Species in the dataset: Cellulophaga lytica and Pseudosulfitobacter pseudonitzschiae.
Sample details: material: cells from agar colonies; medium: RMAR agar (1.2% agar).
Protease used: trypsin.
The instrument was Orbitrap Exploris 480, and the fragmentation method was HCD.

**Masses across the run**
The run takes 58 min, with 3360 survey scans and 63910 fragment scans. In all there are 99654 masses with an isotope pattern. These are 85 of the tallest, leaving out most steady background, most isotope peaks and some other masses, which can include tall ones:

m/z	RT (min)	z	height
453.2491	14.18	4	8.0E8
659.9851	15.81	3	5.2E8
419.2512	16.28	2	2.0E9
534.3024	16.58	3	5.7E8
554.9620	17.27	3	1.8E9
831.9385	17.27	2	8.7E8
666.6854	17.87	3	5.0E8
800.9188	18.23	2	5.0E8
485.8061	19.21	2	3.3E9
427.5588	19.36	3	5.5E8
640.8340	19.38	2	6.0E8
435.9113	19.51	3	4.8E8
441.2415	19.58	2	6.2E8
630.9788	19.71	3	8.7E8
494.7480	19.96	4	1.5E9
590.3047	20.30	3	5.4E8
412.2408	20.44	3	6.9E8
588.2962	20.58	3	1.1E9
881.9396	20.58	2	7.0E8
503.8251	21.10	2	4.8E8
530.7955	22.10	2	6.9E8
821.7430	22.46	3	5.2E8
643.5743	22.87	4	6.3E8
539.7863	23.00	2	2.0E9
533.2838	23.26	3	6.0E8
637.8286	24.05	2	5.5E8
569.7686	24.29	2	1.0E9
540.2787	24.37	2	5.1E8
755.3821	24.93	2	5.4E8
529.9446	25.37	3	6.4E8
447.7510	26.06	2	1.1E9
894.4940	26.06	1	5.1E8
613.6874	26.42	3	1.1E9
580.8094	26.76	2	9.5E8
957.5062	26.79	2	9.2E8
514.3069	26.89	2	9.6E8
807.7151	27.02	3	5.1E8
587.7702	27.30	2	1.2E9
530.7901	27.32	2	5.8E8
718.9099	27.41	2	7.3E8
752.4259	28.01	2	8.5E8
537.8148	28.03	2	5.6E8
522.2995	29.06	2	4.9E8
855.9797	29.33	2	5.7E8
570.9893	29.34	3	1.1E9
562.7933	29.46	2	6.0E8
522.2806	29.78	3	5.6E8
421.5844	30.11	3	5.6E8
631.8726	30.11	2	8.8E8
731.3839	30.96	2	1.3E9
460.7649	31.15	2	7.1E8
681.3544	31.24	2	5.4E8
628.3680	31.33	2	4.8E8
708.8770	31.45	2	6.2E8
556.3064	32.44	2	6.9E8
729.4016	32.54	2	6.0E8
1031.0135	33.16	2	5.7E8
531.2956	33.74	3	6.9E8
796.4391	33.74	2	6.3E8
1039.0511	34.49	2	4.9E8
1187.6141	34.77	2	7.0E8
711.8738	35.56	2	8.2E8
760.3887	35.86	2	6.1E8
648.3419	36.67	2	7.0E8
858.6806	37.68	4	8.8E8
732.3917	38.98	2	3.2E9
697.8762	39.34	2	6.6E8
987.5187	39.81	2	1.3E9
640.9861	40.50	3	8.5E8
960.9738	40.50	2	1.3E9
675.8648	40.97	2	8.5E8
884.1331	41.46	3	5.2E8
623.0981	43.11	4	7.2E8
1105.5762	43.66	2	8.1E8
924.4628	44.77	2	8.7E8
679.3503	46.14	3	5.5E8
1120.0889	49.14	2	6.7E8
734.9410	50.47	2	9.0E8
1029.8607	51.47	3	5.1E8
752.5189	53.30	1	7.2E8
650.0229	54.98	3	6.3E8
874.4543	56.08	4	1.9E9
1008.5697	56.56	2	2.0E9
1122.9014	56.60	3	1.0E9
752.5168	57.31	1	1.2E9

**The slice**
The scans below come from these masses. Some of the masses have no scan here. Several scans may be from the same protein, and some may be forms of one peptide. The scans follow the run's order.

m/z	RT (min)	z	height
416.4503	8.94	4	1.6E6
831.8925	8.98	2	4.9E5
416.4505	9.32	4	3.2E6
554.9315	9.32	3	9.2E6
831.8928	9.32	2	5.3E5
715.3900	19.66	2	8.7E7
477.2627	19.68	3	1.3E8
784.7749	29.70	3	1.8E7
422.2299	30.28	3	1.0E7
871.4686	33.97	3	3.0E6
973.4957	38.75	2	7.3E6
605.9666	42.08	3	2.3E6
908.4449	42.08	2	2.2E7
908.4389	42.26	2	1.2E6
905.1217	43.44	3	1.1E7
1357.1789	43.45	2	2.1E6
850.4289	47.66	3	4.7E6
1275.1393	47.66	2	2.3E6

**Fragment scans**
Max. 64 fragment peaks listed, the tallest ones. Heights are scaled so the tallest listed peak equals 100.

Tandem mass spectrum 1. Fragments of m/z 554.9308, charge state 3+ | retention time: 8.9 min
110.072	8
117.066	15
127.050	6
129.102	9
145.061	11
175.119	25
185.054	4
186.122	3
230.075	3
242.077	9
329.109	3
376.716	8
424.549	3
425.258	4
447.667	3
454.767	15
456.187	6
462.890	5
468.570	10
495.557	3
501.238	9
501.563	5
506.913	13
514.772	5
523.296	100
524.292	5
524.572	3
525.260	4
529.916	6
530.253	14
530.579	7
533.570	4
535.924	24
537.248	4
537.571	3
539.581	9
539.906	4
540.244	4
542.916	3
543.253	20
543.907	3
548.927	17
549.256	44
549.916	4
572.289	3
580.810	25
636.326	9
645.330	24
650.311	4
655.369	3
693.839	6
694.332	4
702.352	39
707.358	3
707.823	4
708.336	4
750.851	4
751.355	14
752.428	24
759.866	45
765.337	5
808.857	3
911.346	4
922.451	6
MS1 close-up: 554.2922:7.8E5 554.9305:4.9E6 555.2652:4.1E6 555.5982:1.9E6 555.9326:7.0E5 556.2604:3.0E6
ID: GSDNEDHRPVMIHR (99%)
Source protein: Threonine--tRNA ligase (thrS, F0RHF8)
Labelled peaks: 110.072 (H immonium), 117.066 (a2), 127.050 (b2-H2O), 145.061 (b2), 175.119 (y1), 230.075 (int DN), 242.077 (b3-H2O), 376.716 (y6++), 425.258 (y3), 447.667 (b8-NH3++), 454.767 (y7++), 456.187 (b8++), 468.570 (y11+++), 506.913 (y12+++), 523.296 (y8++), 535.924 (y13+++), 548.927 (precursor-H2O+++), 549.256 (precursor-NH3+++), 572.289 (y9-NH3++), 580.810 (y9++), 636.326 (y10-H2O++), 645.330 (y10++), 655.369 (y5), 693.839 (y11-NH3++), 702.352 (y11++), 750.851 (y12-H2O++), 751.355 (y12-NH3++), 752.428 (y6), 759.866 (y12++)

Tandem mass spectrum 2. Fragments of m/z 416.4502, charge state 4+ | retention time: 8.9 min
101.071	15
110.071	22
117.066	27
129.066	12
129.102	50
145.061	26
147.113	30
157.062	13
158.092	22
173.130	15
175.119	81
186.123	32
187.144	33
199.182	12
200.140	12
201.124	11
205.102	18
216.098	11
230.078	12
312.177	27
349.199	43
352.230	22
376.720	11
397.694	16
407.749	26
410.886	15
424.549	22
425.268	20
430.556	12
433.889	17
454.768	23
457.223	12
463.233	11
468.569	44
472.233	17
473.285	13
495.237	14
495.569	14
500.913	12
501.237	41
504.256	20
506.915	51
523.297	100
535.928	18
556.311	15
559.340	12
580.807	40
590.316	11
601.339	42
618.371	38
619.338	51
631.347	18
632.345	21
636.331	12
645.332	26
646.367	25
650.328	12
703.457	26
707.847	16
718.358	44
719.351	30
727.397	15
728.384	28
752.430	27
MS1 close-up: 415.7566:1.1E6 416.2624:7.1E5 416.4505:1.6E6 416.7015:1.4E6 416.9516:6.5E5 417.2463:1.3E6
The same neutral mass as scan 1, at another charge and at about the same time. The peaks in common include scan 1's y6++, y7++, y8++, y9++, y10++, y11+++, y12+++ and y13+++.
ID: GSDNEDHRPVMIHR (99%)
Source protein: Threonine--tRNA ligase (thrS, F0RHF8)
Labelled peaks: 110.071 (H immonium), 117.066 (a2), 145.061 (b2), 158.092 (y1-NH3), 175.119 (y1), 230.078 (int DN), 312.177 (y2), 349.199 (y8+++), 376.720 (y6++), 425.268 (y3), 430.556 (y10+++), 454.768 (y7++), 468.569 (y11+++), 506.915 (y12+++), 523.297 (y8++), 535.928 (y13+++), 556.311 (y4), 580.807 (y9++), 636.331 (y10-H2O++), 645.332 (y10++), 752.430 (y6)

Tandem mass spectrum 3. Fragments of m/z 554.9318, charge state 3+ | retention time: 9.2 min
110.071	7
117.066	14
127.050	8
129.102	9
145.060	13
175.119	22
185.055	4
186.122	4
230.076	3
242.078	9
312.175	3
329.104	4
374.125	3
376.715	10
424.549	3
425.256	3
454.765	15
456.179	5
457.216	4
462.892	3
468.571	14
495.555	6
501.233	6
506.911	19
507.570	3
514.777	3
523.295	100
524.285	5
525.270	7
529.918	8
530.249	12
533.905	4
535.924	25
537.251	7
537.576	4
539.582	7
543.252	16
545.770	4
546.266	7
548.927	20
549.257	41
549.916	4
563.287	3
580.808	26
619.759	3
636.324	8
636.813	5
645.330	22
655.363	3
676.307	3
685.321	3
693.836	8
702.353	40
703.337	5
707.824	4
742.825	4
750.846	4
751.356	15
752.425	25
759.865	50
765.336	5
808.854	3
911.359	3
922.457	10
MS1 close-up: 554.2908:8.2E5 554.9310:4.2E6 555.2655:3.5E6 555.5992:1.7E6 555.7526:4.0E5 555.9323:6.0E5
Same neutral mass as scan 2, at another charge and at about the same time. The peaks in common include scan 2's y6++, y7++, y8++, y9++, y10++, y11+++, y12+++ and y13+++.
ID: GSDNEDHRPVMIHR (99%)
Source protein: Threonine--tRNA ligase (thrS, F0RHF8)
Labelled peaks: 110.071 (H immonium), 117.066 (a2), 127.050 (b2-H2O), 145.060 (b2), 175.119 (y1), 230.076 (int DN), 242.078 (b3-H2O), 312.175 (y2), 374.125 (b4), 376.715 (y6++), 425.256 (y3), 454.765 (y7++), 456.179 (b8++), 468.571 (y11+++), 506.911 (y12+++), 514.777 (y8-NH3++), 523.295 (y8++), 535.924 (y13+++), 548.927 (precursor-H2O+++), 549.257 (precursor-NH3+++), 580.808 (y9++), 619.759 (b11++), 636.324 (y10-H2O++), 636.813 (y10-NH3++), 645.330 (y10++), 655.363 (y5), 676.307 (b12++), 693.836 (y11-NH3++), 702.353 (y11++), 751.356 (y12-NH3++), 752.425 (y6), 759.865 (y12++), 911.359 (b8)

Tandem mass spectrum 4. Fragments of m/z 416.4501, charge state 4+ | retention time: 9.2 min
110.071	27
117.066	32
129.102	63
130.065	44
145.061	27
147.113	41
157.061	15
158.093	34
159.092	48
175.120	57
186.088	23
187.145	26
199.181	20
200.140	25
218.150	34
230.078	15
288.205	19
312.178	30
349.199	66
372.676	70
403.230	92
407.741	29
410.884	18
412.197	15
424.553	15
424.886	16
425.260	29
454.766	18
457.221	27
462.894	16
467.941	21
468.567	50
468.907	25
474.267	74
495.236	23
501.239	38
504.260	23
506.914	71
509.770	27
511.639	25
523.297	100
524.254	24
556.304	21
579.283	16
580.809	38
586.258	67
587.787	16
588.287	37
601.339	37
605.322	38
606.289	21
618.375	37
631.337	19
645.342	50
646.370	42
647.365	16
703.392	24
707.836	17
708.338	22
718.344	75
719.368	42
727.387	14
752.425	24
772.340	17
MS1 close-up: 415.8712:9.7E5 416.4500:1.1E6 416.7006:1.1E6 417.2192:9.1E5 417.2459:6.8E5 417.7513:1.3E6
Same precursor as scan 2 and at about the same time. Shared peaks include scan 2's y4, y6, y7++, y8++, y8+++, y9++, y11+++ and y12+++.
ID: GSDNEDHRPVMIHR (99%)
Source protein: Threonine--tRNA ligase (thrS, F0RHF8)
Labelled peaks: 110.071 (H immonium), 117.066 (a2), 145.061 (b2), 158.093 (y1-NH3), 175.120 (y1), 312.178 (y2), 349.199 (y8+++), 412.197 (precursor-NH3++++), 425.260 (y3), 454.766 (y7++), 468.567 (y11+++), 506.914 (y12+++), 523.297 (y8++), 556.304 (y4), 580.809 (y9++), 752.425 (y6)
Further peaks fit a co-eluting peptide: AQRDDWAGQAK [z=3] - 147.113 (y1), 218.150 (y2), 403.230 (y4), 474.267 (y5), 586.258 (b5), 772.340 (b6)

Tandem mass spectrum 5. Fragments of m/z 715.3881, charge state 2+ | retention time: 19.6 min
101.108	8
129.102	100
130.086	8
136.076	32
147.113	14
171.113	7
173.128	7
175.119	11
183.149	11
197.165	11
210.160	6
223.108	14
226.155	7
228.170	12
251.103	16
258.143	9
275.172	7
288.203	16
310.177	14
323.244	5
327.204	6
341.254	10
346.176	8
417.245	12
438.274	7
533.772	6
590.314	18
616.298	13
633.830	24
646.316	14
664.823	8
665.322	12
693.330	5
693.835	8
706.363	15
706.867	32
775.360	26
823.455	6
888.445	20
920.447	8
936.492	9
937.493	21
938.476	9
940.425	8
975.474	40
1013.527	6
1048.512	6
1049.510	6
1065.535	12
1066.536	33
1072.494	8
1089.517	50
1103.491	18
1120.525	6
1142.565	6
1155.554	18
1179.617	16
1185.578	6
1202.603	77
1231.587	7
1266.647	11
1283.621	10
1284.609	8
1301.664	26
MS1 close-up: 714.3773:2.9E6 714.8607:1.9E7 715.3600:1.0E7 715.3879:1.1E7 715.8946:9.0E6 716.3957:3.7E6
ID: KVLNSLENDEIR (99%)
Source protein: Threonine--tRNA ligase (thrS, F0RHF8)
Labelled peaks: 101.108 (a1), 175.119 (y1), 210.160 (b2-H2O), 228.170 (b2), 288.203 (y2), 323.244 (b3-H2O), 327.204 (int VLN), 341.254 (b3), 417.245 (y3), 438.274 (b4-NH3), 646.316 (y5), 706.867 (precursor-NH3++), 775.360 (y6), 888.445 (y7), 975.474 (y8), 1013.527 (b9), 1072.494 (y9-NH3), 1089.517 (y9), 1142.565 (b10), 1185.578 (y10-NH3), 1202.603 (y10), 1301.664 (y11)

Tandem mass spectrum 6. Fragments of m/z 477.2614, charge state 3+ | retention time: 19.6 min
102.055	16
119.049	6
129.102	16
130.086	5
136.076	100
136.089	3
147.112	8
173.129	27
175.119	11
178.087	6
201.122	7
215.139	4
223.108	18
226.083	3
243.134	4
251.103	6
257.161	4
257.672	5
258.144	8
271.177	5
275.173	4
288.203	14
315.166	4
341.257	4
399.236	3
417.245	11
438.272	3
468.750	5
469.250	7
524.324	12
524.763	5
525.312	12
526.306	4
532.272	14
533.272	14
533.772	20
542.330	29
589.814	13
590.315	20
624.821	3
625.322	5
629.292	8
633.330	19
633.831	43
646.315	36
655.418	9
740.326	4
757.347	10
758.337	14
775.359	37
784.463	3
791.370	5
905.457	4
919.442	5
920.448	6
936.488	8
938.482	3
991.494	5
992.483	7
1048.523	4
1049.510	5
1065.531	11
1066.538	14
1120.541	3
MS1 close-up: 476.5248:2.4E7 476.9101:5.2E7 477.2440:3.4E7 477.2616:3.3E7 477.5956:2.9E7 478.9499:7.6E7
Same neutral mass as scan 5, at another charge and at about the same time. Recurring here: scan 5's b3, y1, y2, y3, y5 and y6.
ID: KVLNSLENDEIR (99%)
Source protein: Threonine--tRNA ligase (thrS, F0RHF8)
Labelled peaks: 102.055 (E immonium), 175.119 (y1), 271.177 (y2-NH3), 288.203 (y2), 315.166 (int LNS), 341.257 (b3), 399.236 (y3-H2O), 417.245 (y3), 438.272 (b4-NH3), 524.324 (b5-H2O), 532.272 (y4), 542.330 (b5), 629.292 (y5-NH3), 646.315 (y5), 655.418 (b6), 757.347 (y6-H2O), 758.337 (y6-NH3), 775.359 (y6), 784.463 (b7)

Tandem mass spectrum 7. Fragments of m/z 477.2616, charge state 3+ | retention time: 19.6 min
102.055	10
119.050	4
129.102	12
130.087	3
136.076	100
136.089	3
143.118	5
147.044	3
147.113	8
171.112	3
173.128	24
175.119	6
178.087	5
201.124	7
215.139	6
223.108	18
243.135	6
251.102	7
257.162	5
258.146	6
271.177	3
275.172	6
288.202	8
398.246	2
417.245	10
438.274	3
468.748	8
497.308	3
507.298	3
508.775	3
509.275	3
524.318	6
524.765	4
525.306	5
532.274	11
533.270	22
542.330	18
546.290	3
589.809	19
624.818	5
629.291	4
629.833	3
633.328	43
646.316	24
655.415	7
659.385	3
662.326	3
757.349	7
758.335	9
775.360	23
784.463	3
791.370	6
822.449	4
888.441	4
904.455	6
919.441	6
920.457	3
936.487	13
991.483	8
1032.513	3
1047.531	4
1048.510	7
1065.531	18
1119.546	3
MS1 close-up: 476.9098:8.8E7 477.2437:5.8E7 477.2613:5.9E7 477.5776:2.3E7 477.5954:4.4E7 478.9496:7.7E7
The same precursor as scan 6 and at about the same time. Recurring here: that scan's b6, b7, y1, y2, y3, y4, y5 and y6.
ID: KVLNSLENDEIR (99%)
Source protein: Threonine--tRNA ligase (thrS, F0RHF8)
Labelled peaks: 102.055 (E immonium), 136.089 (y2-NH3++), 175.119 (y1), 271.177 (y2-NH3), 288.202 (y2), 417.245 (y3), 438.274 (b4-NH3), 524.318 (b5-H2O), 525.306 (b5-NH3), 532.274 (y4), 542.330 (b5), 629.291 (y5-NH3), 646.316 (y5), 655.415 (b6), 757.349 (y6-H2O), 758.335 (y6-NH3), 775.360 (y6), 784.463 (b7), 888.441 (y7)

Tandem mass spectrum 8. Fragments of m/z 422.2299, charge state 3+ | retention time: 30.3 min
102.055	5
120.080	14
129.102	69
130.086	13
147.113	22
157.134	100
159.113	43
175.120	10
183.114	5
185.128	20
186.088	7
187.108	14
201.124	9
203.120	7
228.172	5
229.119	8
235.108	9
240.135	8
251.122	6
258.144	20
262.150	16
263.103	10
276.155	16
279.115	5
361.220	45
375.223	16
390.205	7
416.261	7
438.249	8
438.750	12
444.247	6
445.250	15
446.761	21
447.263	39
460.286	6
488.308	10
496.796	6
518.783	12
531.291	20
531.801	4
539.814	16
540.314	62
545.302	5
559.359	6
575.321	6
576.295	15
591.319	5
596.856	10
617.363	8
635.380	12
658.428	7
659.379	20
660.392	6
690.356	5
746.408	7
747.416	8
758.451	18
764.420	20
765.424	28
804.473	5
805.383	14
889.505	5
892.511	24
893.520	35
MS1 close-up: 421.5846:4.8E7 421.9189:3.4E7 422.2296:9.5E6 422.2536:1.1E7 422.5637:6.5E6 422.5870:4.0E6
ID: LDFMVKDALGR (99%)
Source protein: Threonine--tRNA ligase (thrS, F0RHF8)
Labelled peaks: 120.080 (F immonium), 175.120 (y1), 201.124 (a2), 229.119 (b2), 416.261 (y4), 445.250 (y8++), 518.783 (y9++), 531.291 (y5), 576.295 (y10++), 659.379 (y6), 758.451 (y7), 889.505 (y8)
Further peaks fit a co-eluting peptide: ALSVKEFLVEK [z=3] - 147.113 (y1), 185.128 (b2), 276.155 (y2), 375.223 (y3), 488.308 (y4), 635.380 (y5), 764.420 (y6), 892.511 (y7)

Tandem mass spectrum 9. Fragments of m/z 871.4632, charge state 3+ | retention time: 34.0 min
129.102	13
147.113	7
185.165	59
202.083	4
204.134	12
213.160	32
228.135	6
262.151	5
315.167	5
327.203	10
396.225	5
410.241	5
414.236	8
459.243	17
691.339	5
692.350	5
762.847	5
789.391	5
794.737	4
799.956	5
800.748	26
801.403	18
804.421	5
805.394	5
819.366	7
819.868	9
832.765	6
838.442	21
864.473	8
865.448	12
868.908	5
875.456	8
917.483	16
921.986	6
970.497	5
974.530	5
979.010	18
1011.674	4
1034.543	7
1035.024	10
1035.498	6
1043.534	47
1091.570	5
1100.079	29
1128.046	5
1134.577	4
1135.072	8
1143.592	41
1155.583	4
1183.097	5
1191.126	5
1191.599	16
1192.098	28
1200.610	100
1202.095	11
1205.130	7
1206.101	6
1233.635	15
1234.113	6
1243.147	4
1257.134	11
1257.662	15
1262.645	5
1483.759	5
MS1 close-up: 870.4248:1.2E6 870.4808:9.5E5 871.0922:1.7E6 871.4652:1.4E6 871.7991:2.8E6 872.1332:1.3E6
ID: VLNSLENDEIRALLDNRNETVGK (99%)
Source protein: Threonine--tRNA ligase (thrS, F0RHF8)
Labelled peaks: 129.102 (y1-H2O), 147.113 (y1), 185.165 (a2), 202.083 (int NS), 204.134 (y2), 213.160 (b2), 228.135 (int LN), 315.167 (y6-H2O++), 327.203 (b3), 396.225 (b4-H2O), 414.236 (b4), 459.243 (y8++), 799.956 (y14++), 800.748 (y21+++), 838.442 (y22+++), 864.473 (y15++), 865.448 (precursor-H2O+++), 917.483 (y8), 921.986 (y16++), 970.497 (y17-NH3++), 974.530 (b17-H2O++), 979.010 (y17++), 1035.024 (y18-NH3++), 1043.534 (y18++), 1091.570 (y19-NH3++), 1100.079 (y19++), 1134.577 (y20-H2O++), 1135.072 (y20-NH3++), 1143.592 (y20++), 1155.583 (b20++), 1191.599 (y21-H2O++), 1192.098 (y21-NH3++), 1200.610 (y21++), 1205.130 (b21++), 1233.635 (b22++)

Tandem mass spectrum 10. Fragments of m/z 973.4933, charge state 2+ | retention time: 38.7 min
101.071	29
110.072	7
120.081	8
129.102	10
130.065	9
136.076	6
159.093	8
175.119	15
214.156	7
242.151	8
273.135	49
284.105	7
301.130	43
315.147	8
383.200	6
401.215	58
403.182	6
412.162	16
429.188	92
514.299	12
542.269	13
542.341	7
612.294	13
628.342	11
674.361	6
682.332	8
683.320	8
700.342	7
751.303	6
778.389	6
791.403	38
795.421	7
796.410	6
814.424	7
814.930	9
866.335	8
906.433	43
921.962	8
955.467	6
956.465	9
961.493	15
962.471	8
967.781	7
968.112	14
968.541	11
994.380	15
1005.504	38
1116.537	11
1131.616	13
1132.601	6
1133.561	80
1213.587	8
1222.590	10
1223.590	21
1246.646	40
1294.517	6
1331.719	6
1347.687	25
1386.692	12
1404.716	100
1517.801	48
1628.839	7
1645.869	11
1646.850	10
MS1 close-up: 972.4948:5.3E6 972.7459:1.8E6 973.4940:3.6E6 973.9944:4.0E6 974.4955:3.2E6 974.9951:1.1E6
ID: NWQLGTIQVDYNLPER (99%)
Source protein: Threonine--tRNA ligase (thrS, F0RHF8)
Labelled peaks: 101.071 (Q immonium), 136.076 (Y immonium), 159.093 (W immonium), 175.119 (y1), 214.156 (int QL-CO), 242.151 (int QL), 273.135 (a2), 284.105 (b2-NH3), 301.130 (b2), 315.147 (int WQ), 401.215 (y3), 412.162 (b3-NH3), 429.188 (b3), 514.299 (y4), 542.269 (b4), 628.342 (y5), 682.332 (b6-H2O), 683.320 (b6-NH3), 700.342 (b6), 791.403 (y6), 795.421 (b7-H2O), 814.424 (y14-H2O++), 814.930 (y14-H2O++ iso1), 906.433 (y7), 1005.504 (y8), 1116.537 (y9-NH3), 1133.561 (y9), 1246.646 (y10), 1347.687 (y11), 1386.692 (y12-H2O), 1404.716 (y12), 1517.801 (y13), 1628.839 (y14-NH3), 1645.869 (y14)

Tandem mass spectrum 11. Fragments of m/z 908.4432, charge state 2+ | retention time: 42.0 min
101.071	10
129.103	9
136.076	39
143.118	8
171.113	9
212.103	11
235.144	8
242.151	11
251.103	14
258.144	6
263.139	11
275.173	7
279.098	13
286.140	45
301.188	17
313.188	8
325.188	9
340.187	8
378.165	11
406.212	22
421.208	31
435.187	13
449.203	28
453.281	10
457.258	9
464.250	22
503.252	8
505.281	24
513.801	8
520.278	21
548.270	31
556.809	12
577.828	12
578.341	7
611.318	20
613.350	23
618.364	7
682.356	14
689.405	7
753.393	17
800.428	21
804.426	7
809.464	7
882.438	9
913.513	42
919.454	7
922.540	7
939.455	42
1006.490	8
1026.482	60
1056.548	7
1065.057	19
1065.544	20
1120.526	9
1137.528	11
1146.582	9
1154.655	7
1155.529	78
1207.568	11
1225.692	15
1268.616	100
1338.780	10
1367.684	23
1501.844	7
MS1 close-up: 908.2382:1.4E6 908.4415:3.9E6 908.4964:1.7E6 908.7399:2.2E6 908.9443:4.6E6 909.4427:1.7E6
ID: GLDYVIESGEAAFYGPK (99%)
Source protein: Threonine--tRNA ligase (thrS, F0RHF8)
Labelled peaks: 129.103 (y1-H2O), 136.076 (Y immonium), 143.118 (a2), 171.113 (b2), 235.144 (int YV-CO), 251.103 (int DY-CO), 258.144 (a3), 263.139 (int YV), 279.098 (int DY), 286.140 (b3), 301.188 (y3), 378.165 (int DYV), 421.208 (a4), 449.203 (b4), 464.250 (y4), 520.278 (a5), 548.270 (b5), 611.318 (y5), 682.356 (y6), 753.393 (y7), 882.438 (y8), 939.455 (y9), 1026.482 (y10), 1137.528 (y11-H2O), 1155.529 (y11), 1268.616 (y12), 1367.684 (y13)
Further peaks fit a co-eluting peptide: SESNRLLLLQALYPNIKIENLSNSDDAIVMQK [z=4] - 275.173 (y2), 406.212 (y3), 505.281 (y4), 618.364 (y5), 689.405 (y6), 800.428 (b7), 804.426 (y7), 913.513 (b8), 919.454 (y8), 1006.490 (y9), 1120.526 (y10), 1154.655 (b10), 1207.568 (y11), 1225.692 (b11), 1338.780 (b12), 1501.844 (b13)

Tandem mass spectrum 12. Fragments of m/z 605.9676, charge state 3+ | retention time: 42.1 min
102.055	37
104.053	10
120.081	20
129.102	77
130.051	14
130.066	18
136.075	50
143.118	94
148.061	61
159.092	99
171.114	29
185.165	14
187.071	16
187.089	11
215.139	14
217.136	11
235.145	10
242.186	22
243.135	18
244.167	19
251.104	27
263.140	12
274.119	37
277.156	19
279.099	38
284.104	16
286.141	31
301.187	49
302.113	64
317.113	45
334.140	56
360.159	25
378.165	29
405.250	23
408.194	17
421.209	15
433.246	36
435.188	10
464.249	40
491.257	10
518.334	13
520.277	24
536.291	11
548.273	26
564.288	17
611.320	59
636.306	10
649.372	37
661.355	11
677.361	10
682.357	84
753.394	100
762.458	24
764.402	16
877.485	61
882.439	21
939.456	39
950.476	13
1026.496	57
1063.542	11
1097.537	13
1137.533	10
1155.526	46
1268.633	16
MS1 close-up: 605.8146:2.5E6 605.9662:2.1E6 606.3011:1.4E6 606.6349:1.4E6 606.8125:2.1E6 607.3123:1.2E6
The same neutral mass as scan 11, in a different charge state and at about the same time. The peaks in common include scan 11's y5, y6, y7, y8, y9, y10, y11 and y12.
ID: GLDYVIESGEAAFYGPK (99%)
Source protein: Threonine--tRNA ligase (thrS, F0RHF8)
Labelled peaks: 102.055 (E immonium), 120.081 (F immonium), 129.102 (y1-H2O), 136.075 (Y immonium), 143.118 (a2), 171.114 (b2), 187.071 (int GE), 215.139 (int IE-CO), 235.145 (int YV-CO), 243.135 (int IE), 244.167 (y2), 251.104 (int DY-CO), 263.140 (int YV), 279.099 (int DY), 286.141 (b3), 301.187 (y3), 378.165 (int DYV), 464.249 (y4), 520.277 (a5), 548.273 (b5), 611.320 (y5), 661.355 (b6), 682.357 (y6), 753.394 (y7), 882.439 (y8), 939.456 (y9), 1026.496 (y10), 1137.533 (y11-H2O), 1155.526 (y11), 1268.633 (y12)
Further peaks fit a co-eluting peptide: IKYLMIDWE [z=2] - 148.061 (y1), 242.186 (b2), 334.140 (y2), 405.250 (b3), 518.334 (b4), 649.372 (b5), 762.458 (b6), 877.485 (b7), 1097.537 (y8)

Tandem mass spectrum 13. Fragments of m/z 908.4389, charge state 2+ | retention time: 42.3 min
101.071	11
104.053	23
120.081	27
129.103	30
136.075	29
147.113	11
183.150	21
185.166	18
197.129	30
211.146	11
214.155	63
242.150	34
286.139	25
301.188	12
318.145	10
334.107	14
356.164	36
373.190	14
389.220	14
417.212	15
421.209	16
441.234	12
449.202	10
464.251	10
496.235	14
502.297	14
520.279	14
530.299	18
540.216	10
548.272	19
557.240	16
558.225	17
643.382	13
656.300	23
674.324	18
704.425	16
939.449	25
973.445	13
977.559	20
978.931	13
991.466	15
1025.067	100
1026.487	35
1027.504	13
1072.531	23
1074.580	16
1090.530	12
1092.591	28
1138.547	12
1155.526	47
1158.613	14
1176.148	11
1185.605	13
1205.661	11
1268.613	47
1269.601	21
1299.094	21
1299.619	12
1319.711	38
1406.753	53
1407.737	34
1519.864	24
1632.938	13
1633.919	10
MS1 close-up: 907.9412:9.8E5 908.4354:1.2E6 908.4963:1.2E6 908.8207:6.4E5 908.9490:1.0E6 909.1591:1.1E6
The same precursor as scan 11 and at about the same time. Recurring here: scan 11's b4, b5, y3, y4, y9, y10, y11 and y12.
ID: GLDYVIESGEAAFYGPK (90%)
Source protein: Threonine--tRNA ligase (thrS, F0RHF8)
Labelled peaks: 120.081 (F immonium), 129.103 (y1-H2O), 136.075 (Y immonium), 147.113 (y1), 286.139 (b3), 301.188 (y3), 318.145 (int YGP), 421.209 (a4), 449.202 (b4), 464.251 (y4), 520.279 (a5), 548.272 (b5), 939.449 (y9), 1026.487 (y10), 1155.526 (y11), 1268.613 (y12)
Further peaks fit a co-eluting peptide: QLMSDVPYGVLLSGGLDSSVTSAVAKK [z=3] - 242.150 (b2), 373.190 (b3), 704.425 (y7), 977.559 (y10), 1092.591 (y11), 1319.711 (y14), 1406.753 (y15)

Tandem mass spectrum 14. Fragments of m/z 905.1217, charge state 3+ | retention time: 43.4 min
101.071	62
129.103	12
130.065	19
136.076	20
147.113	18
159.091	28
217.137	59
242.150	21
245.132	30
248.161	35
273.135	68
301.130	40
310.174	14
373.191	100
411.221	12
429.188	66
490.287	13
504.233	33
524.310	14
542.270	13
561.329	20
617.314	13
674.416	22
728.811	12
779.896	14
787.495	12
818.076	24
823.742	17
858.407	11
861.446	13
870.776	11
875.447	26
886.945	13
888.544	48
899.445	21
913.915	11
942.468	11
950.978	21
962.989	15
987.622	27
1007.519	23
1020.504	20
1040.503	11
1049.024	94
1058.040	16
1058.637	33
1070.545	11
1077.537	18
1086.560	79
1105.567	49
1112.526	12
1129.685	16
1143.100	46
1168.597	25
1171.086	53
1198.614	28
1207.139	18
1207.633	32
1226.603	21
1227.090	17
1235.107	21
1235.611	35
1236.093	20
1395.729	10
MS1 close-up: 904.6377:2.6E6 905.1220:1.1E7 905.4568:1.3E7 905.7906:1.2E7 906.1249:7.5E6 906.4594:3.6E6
Relative to scan 10, the neutral mass is about 767.37 Da heavier. Recurring here: that scan's b2, b3 and b4. Moved by the same mass: scan 10's y3 to 1168.597 (y9 here), y5 to 1395.729 (y11 here).
ID: NWQLGTIQVDYNLPERFDLTYK (90%)
Source protein: Threonine--tRNA ligase (thrS, F0RHF8)
Labelled peaks: 101.071 (Q immonium), 129.103 (y1-H2O), 136.076 (Y immonium), 147.113 (y1), 159.091 (W immonium), 242.150 (int QL), 273.135 (a2), 301.130 (b2), 310.174 (y2), 411.221 (y3), 429.188 (b3), 524.310 (y4), 542.270 (b4), 779.896 (y12++), 886.945 (y14++), 899.445 (precursor-NH3+++), 942.468 (y15-NH3++), 950.978 (y15++), 1007.519 (y16++), 1049.024 (y17-H2O++), 1058.040 (y17++), 1077.537 (y18-H2O++), 1086.560 (y18++), 1143.100 (y19++), 1168.597 (y9), 1198.614 (y20-NH3++), 1207.139 (y20++), 1207.633 (y20++ iso1), 1395.729 (y11)

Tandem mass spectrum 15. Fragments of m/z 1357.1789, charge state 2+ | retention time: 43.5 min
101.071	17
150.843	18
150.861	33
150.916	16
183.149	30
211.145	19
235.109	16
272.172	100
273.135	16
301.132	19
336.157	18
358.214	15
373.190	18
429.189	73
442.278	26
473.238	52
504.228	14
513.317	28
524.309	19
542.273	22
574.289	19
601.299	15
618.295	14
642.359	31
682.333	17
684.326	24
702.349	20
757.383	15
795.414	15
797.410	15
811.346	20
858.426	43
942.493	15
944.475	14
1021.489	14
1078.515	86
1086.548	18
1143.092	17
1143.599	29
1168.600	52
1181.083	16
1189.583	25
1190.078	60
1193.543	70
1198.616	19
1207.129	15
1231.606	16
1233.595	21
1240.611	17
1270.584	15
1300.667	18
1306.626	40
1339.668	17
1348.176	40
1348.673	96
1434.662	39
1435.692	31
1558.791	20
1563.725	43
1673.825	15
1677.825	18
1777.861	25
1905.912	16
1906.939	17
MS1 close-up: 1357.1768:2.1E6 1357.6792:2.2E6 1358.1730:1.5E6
Same neutral mass as scan 14, at another charge and at about the same time. Recurring here: that scan's b2, b3, b4, y4, y9, y18++, y19++ and y20++.
ID: NWQLGTIQVDYNLPERFDLTYK (90%)
Source protein: Threonine--tRNA ligase (thrS, F0RHF8)
Labelled peaks: 101.071 (Q immonium), 273.135 (a2), 301.132 (b2), 429.189 (b3), 524.309 (y4), 542.273 (b4), 682.333 (b6-H2O), 795.414 (b7-H2O), 942.493 (y7), 1086.548 (y18++), 1143.092 (y19++), 1143.599 (y19++ iso1), 1168.600 (y9), 1198.616 (y20-NH3++), 1207.129 (y20++), 1348.176 (precursor-H2O++), 1348.673 (precursor-NH3++), 1558.791 (y12), 1673.825 (y13)

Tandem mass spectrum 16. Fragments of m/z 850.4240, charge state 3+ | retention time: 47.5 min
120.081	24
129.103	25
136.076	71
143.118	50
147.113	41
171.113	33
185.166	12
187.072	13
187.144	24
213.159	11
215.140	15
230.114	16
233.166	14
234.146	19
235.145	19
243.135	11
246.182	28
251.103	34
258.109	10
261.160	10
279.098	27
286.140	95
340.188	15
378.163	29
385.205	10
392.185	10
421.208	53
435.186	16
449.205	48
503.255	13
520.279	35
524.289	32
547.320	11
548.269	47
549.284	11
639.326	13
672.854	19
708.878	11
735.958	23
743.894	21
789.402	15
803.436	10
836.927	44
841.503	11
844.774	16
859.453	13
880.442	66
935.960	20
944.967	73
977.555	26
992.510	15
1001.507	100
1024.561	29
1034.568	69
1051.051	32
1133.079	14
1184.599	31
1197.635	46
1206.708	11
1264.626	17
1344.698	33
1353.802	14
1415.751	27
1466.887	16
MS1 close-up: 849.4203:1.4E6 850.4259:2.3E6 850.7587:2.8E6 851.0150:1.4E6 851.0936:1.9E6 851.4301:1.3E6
Against scan 12, the neutral mass is about 733.37 Da heavier. The peaks in common include that scan's b2, b3 and b5. Moved by the same mass: scan 12's y2 to 977.555 (y8 here), y3 to 1034.568 (y9 here), y4 to 1197.635 (y10 here), y5 to 1344.698 (y11 here), y6 to 1415.751 (y12 here).
ID: GLDYVIESGEAAFYGPKLDFMVK (90%)
Source protein: Threonine--tRNA ligase (thrS, F0RHF8)
Labelled peaks: 120.081 (F immonium), 129.103 (y1-H2O), 136.076 (Y immonium), 143.118 (a2), 147.113 (y1), 171.113 (b2), 185.166 (int VI-CO), 187.072 (int GE), 213.159 (int VI), 215.140 (int IE-CO), 243.135 (int IE), 246.182 (y2), 251.103 (int DY-CO), 258.109 (int GEA), 279.098 (int DY), 286.140 (b3), 392.185 (int LDY), 421.208 (a4), 449.205 (b4), 520.279 (a5), 524.289 (y4), 548.269 (b5), 639.326 (y5), 672.854 (y11++), 743.894 (y13++), 836.927 (y15++), 880.442 (y16++), 935.960 (y17-H2O++), 944.967 (y17++), 977.555 (y8), 992.510 (y18-H2O++), 1001.507 (y18++), 1034.568 (y9), 1051.051 (y19++), 1197.635 (y10), 1344.698 (y11), 1415.751 (y12)

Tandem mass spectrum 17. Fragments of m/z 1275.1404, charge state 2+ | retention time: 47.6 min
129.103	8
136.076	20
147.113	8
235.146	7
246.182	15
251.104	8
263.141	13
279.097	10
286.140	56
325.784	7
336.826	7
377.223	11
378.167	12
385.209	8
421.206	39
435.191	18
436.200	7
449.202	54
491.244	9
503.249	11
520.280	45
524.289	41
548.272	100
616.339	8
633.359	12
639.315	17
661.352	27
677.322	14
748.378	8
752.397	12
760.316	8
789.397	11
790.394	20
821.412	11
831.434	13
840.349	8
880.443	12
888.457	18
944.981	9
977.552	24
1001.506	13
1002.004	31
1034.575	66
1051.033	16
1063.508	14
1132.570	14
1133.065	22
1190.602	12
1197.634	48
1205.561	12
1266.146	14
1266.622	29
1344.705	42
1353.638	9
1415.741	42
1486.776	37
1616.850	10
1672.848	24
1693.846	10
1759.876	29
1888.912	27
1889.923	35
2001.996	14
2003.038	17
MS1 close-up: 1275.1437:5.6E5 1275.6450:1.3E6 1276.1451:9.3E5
Same neutral mass as scan 16, at another charge and at about the same time. Shared peaks include scan 16's y8, y9, y10, y11, y12, y16++, y18++ and y19++.
ID: GLDYVIESGEAAFYGPKLDFMVK (99%)
Source protein: Threonine--tRNA ligase (thrS, F0RHF8)
Labelled peaks: 129.103 (y1-H2O), 136.076 (Y immonium), 147.113 (y1), 235.146 (int YV-CO), 246.182 (y2), 251.104 (int DY-CO), 263.141 (int YV), 279.097 (int DY), 286.140 (b3), 377.223 (y3), 378.167 (int DYV), 421.206 (a4), 449.202 (b4), 520.280 (a5), 524.289 (y4), 548.272 (b5), 633.359 (a6), 639.315 (y5), 661.352 (b6), 752.397 (y6), 790.394 (b7), 880.443 (y16++), 977.552 (y8), 1001.506 (y18++), 1002.004 (y18++ iso1), 1034.575 (y9), 1051.033 (y19++), 1063.508 (b10), 1132.570 (y20++), 1133.065 (y20++ iso1), 1197.634 (y10), 1205.561 (b12), 1266.146 (precursor-H2O++), 1266.622 (precursor-NH3++), 1344.705 (y11), 1415.741 (y12), 1486.776 (y13), 1672.848 (y15), 1759.876 (y16), 1888.912 (y17), 1889.923 (y17 iso1), 2001.996 (y18)

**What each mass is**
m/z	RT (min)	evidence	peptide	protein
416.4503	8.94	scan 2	GSDNEDHRPVMIHR	thrS
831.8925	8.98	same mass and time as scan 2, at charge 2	GSDNEDHRPVMIHR	thrS
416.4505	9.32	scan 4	GSDNEDHRPVMIHR	thrS
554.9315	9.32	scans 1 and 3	GSDNEDHRPVMIHR	thrS
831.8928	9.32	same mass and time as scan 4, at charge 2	GSDNEDHRPVMIHR	thrS
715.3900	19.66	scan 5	KVLNSLENDEIR	thrS
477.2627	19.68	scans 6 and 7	KVLNSLENDEIR	thrS
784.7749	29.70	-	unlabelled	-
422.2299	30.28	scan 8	LDFMVKDALGR	thrS
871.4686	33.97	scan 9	VLNSLENDEIRALLDNRNETVGK	thrS
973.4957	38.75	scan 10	NWQLGTIQVDYNLPER	thrS
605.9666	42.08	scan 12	GLDYVIESGEAAFYGPK	thrS
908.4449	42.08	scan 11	GLDYVIESGEAAFYGPK	thrS
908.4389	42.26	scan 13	GLDYVIESGEAAFYGPK	thrS
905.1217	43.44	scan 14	NWQLGTIQVDYNLPERFDLTYK	thrS
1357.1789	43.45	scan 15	NWQLGTIQVDYNLPERFDLTYK	thrS
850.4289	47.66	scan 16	GLDYVIESGEAAFYGPKLDFMVK	thrS
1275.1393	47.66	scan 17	GLDYVIESGEAAFYGPKLDFMVK	thrS

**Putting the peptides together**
- Scans 1, 2, 3, 4, 5, 6, 7, 8, 9, 10, 11, 12, 13, 14, 15, 16 and 17: 8 peptides of Threonine--tRNA ligase (thrS, F0RHF8). These scans cover residues 457-520 and 565-588 of its 647 residues.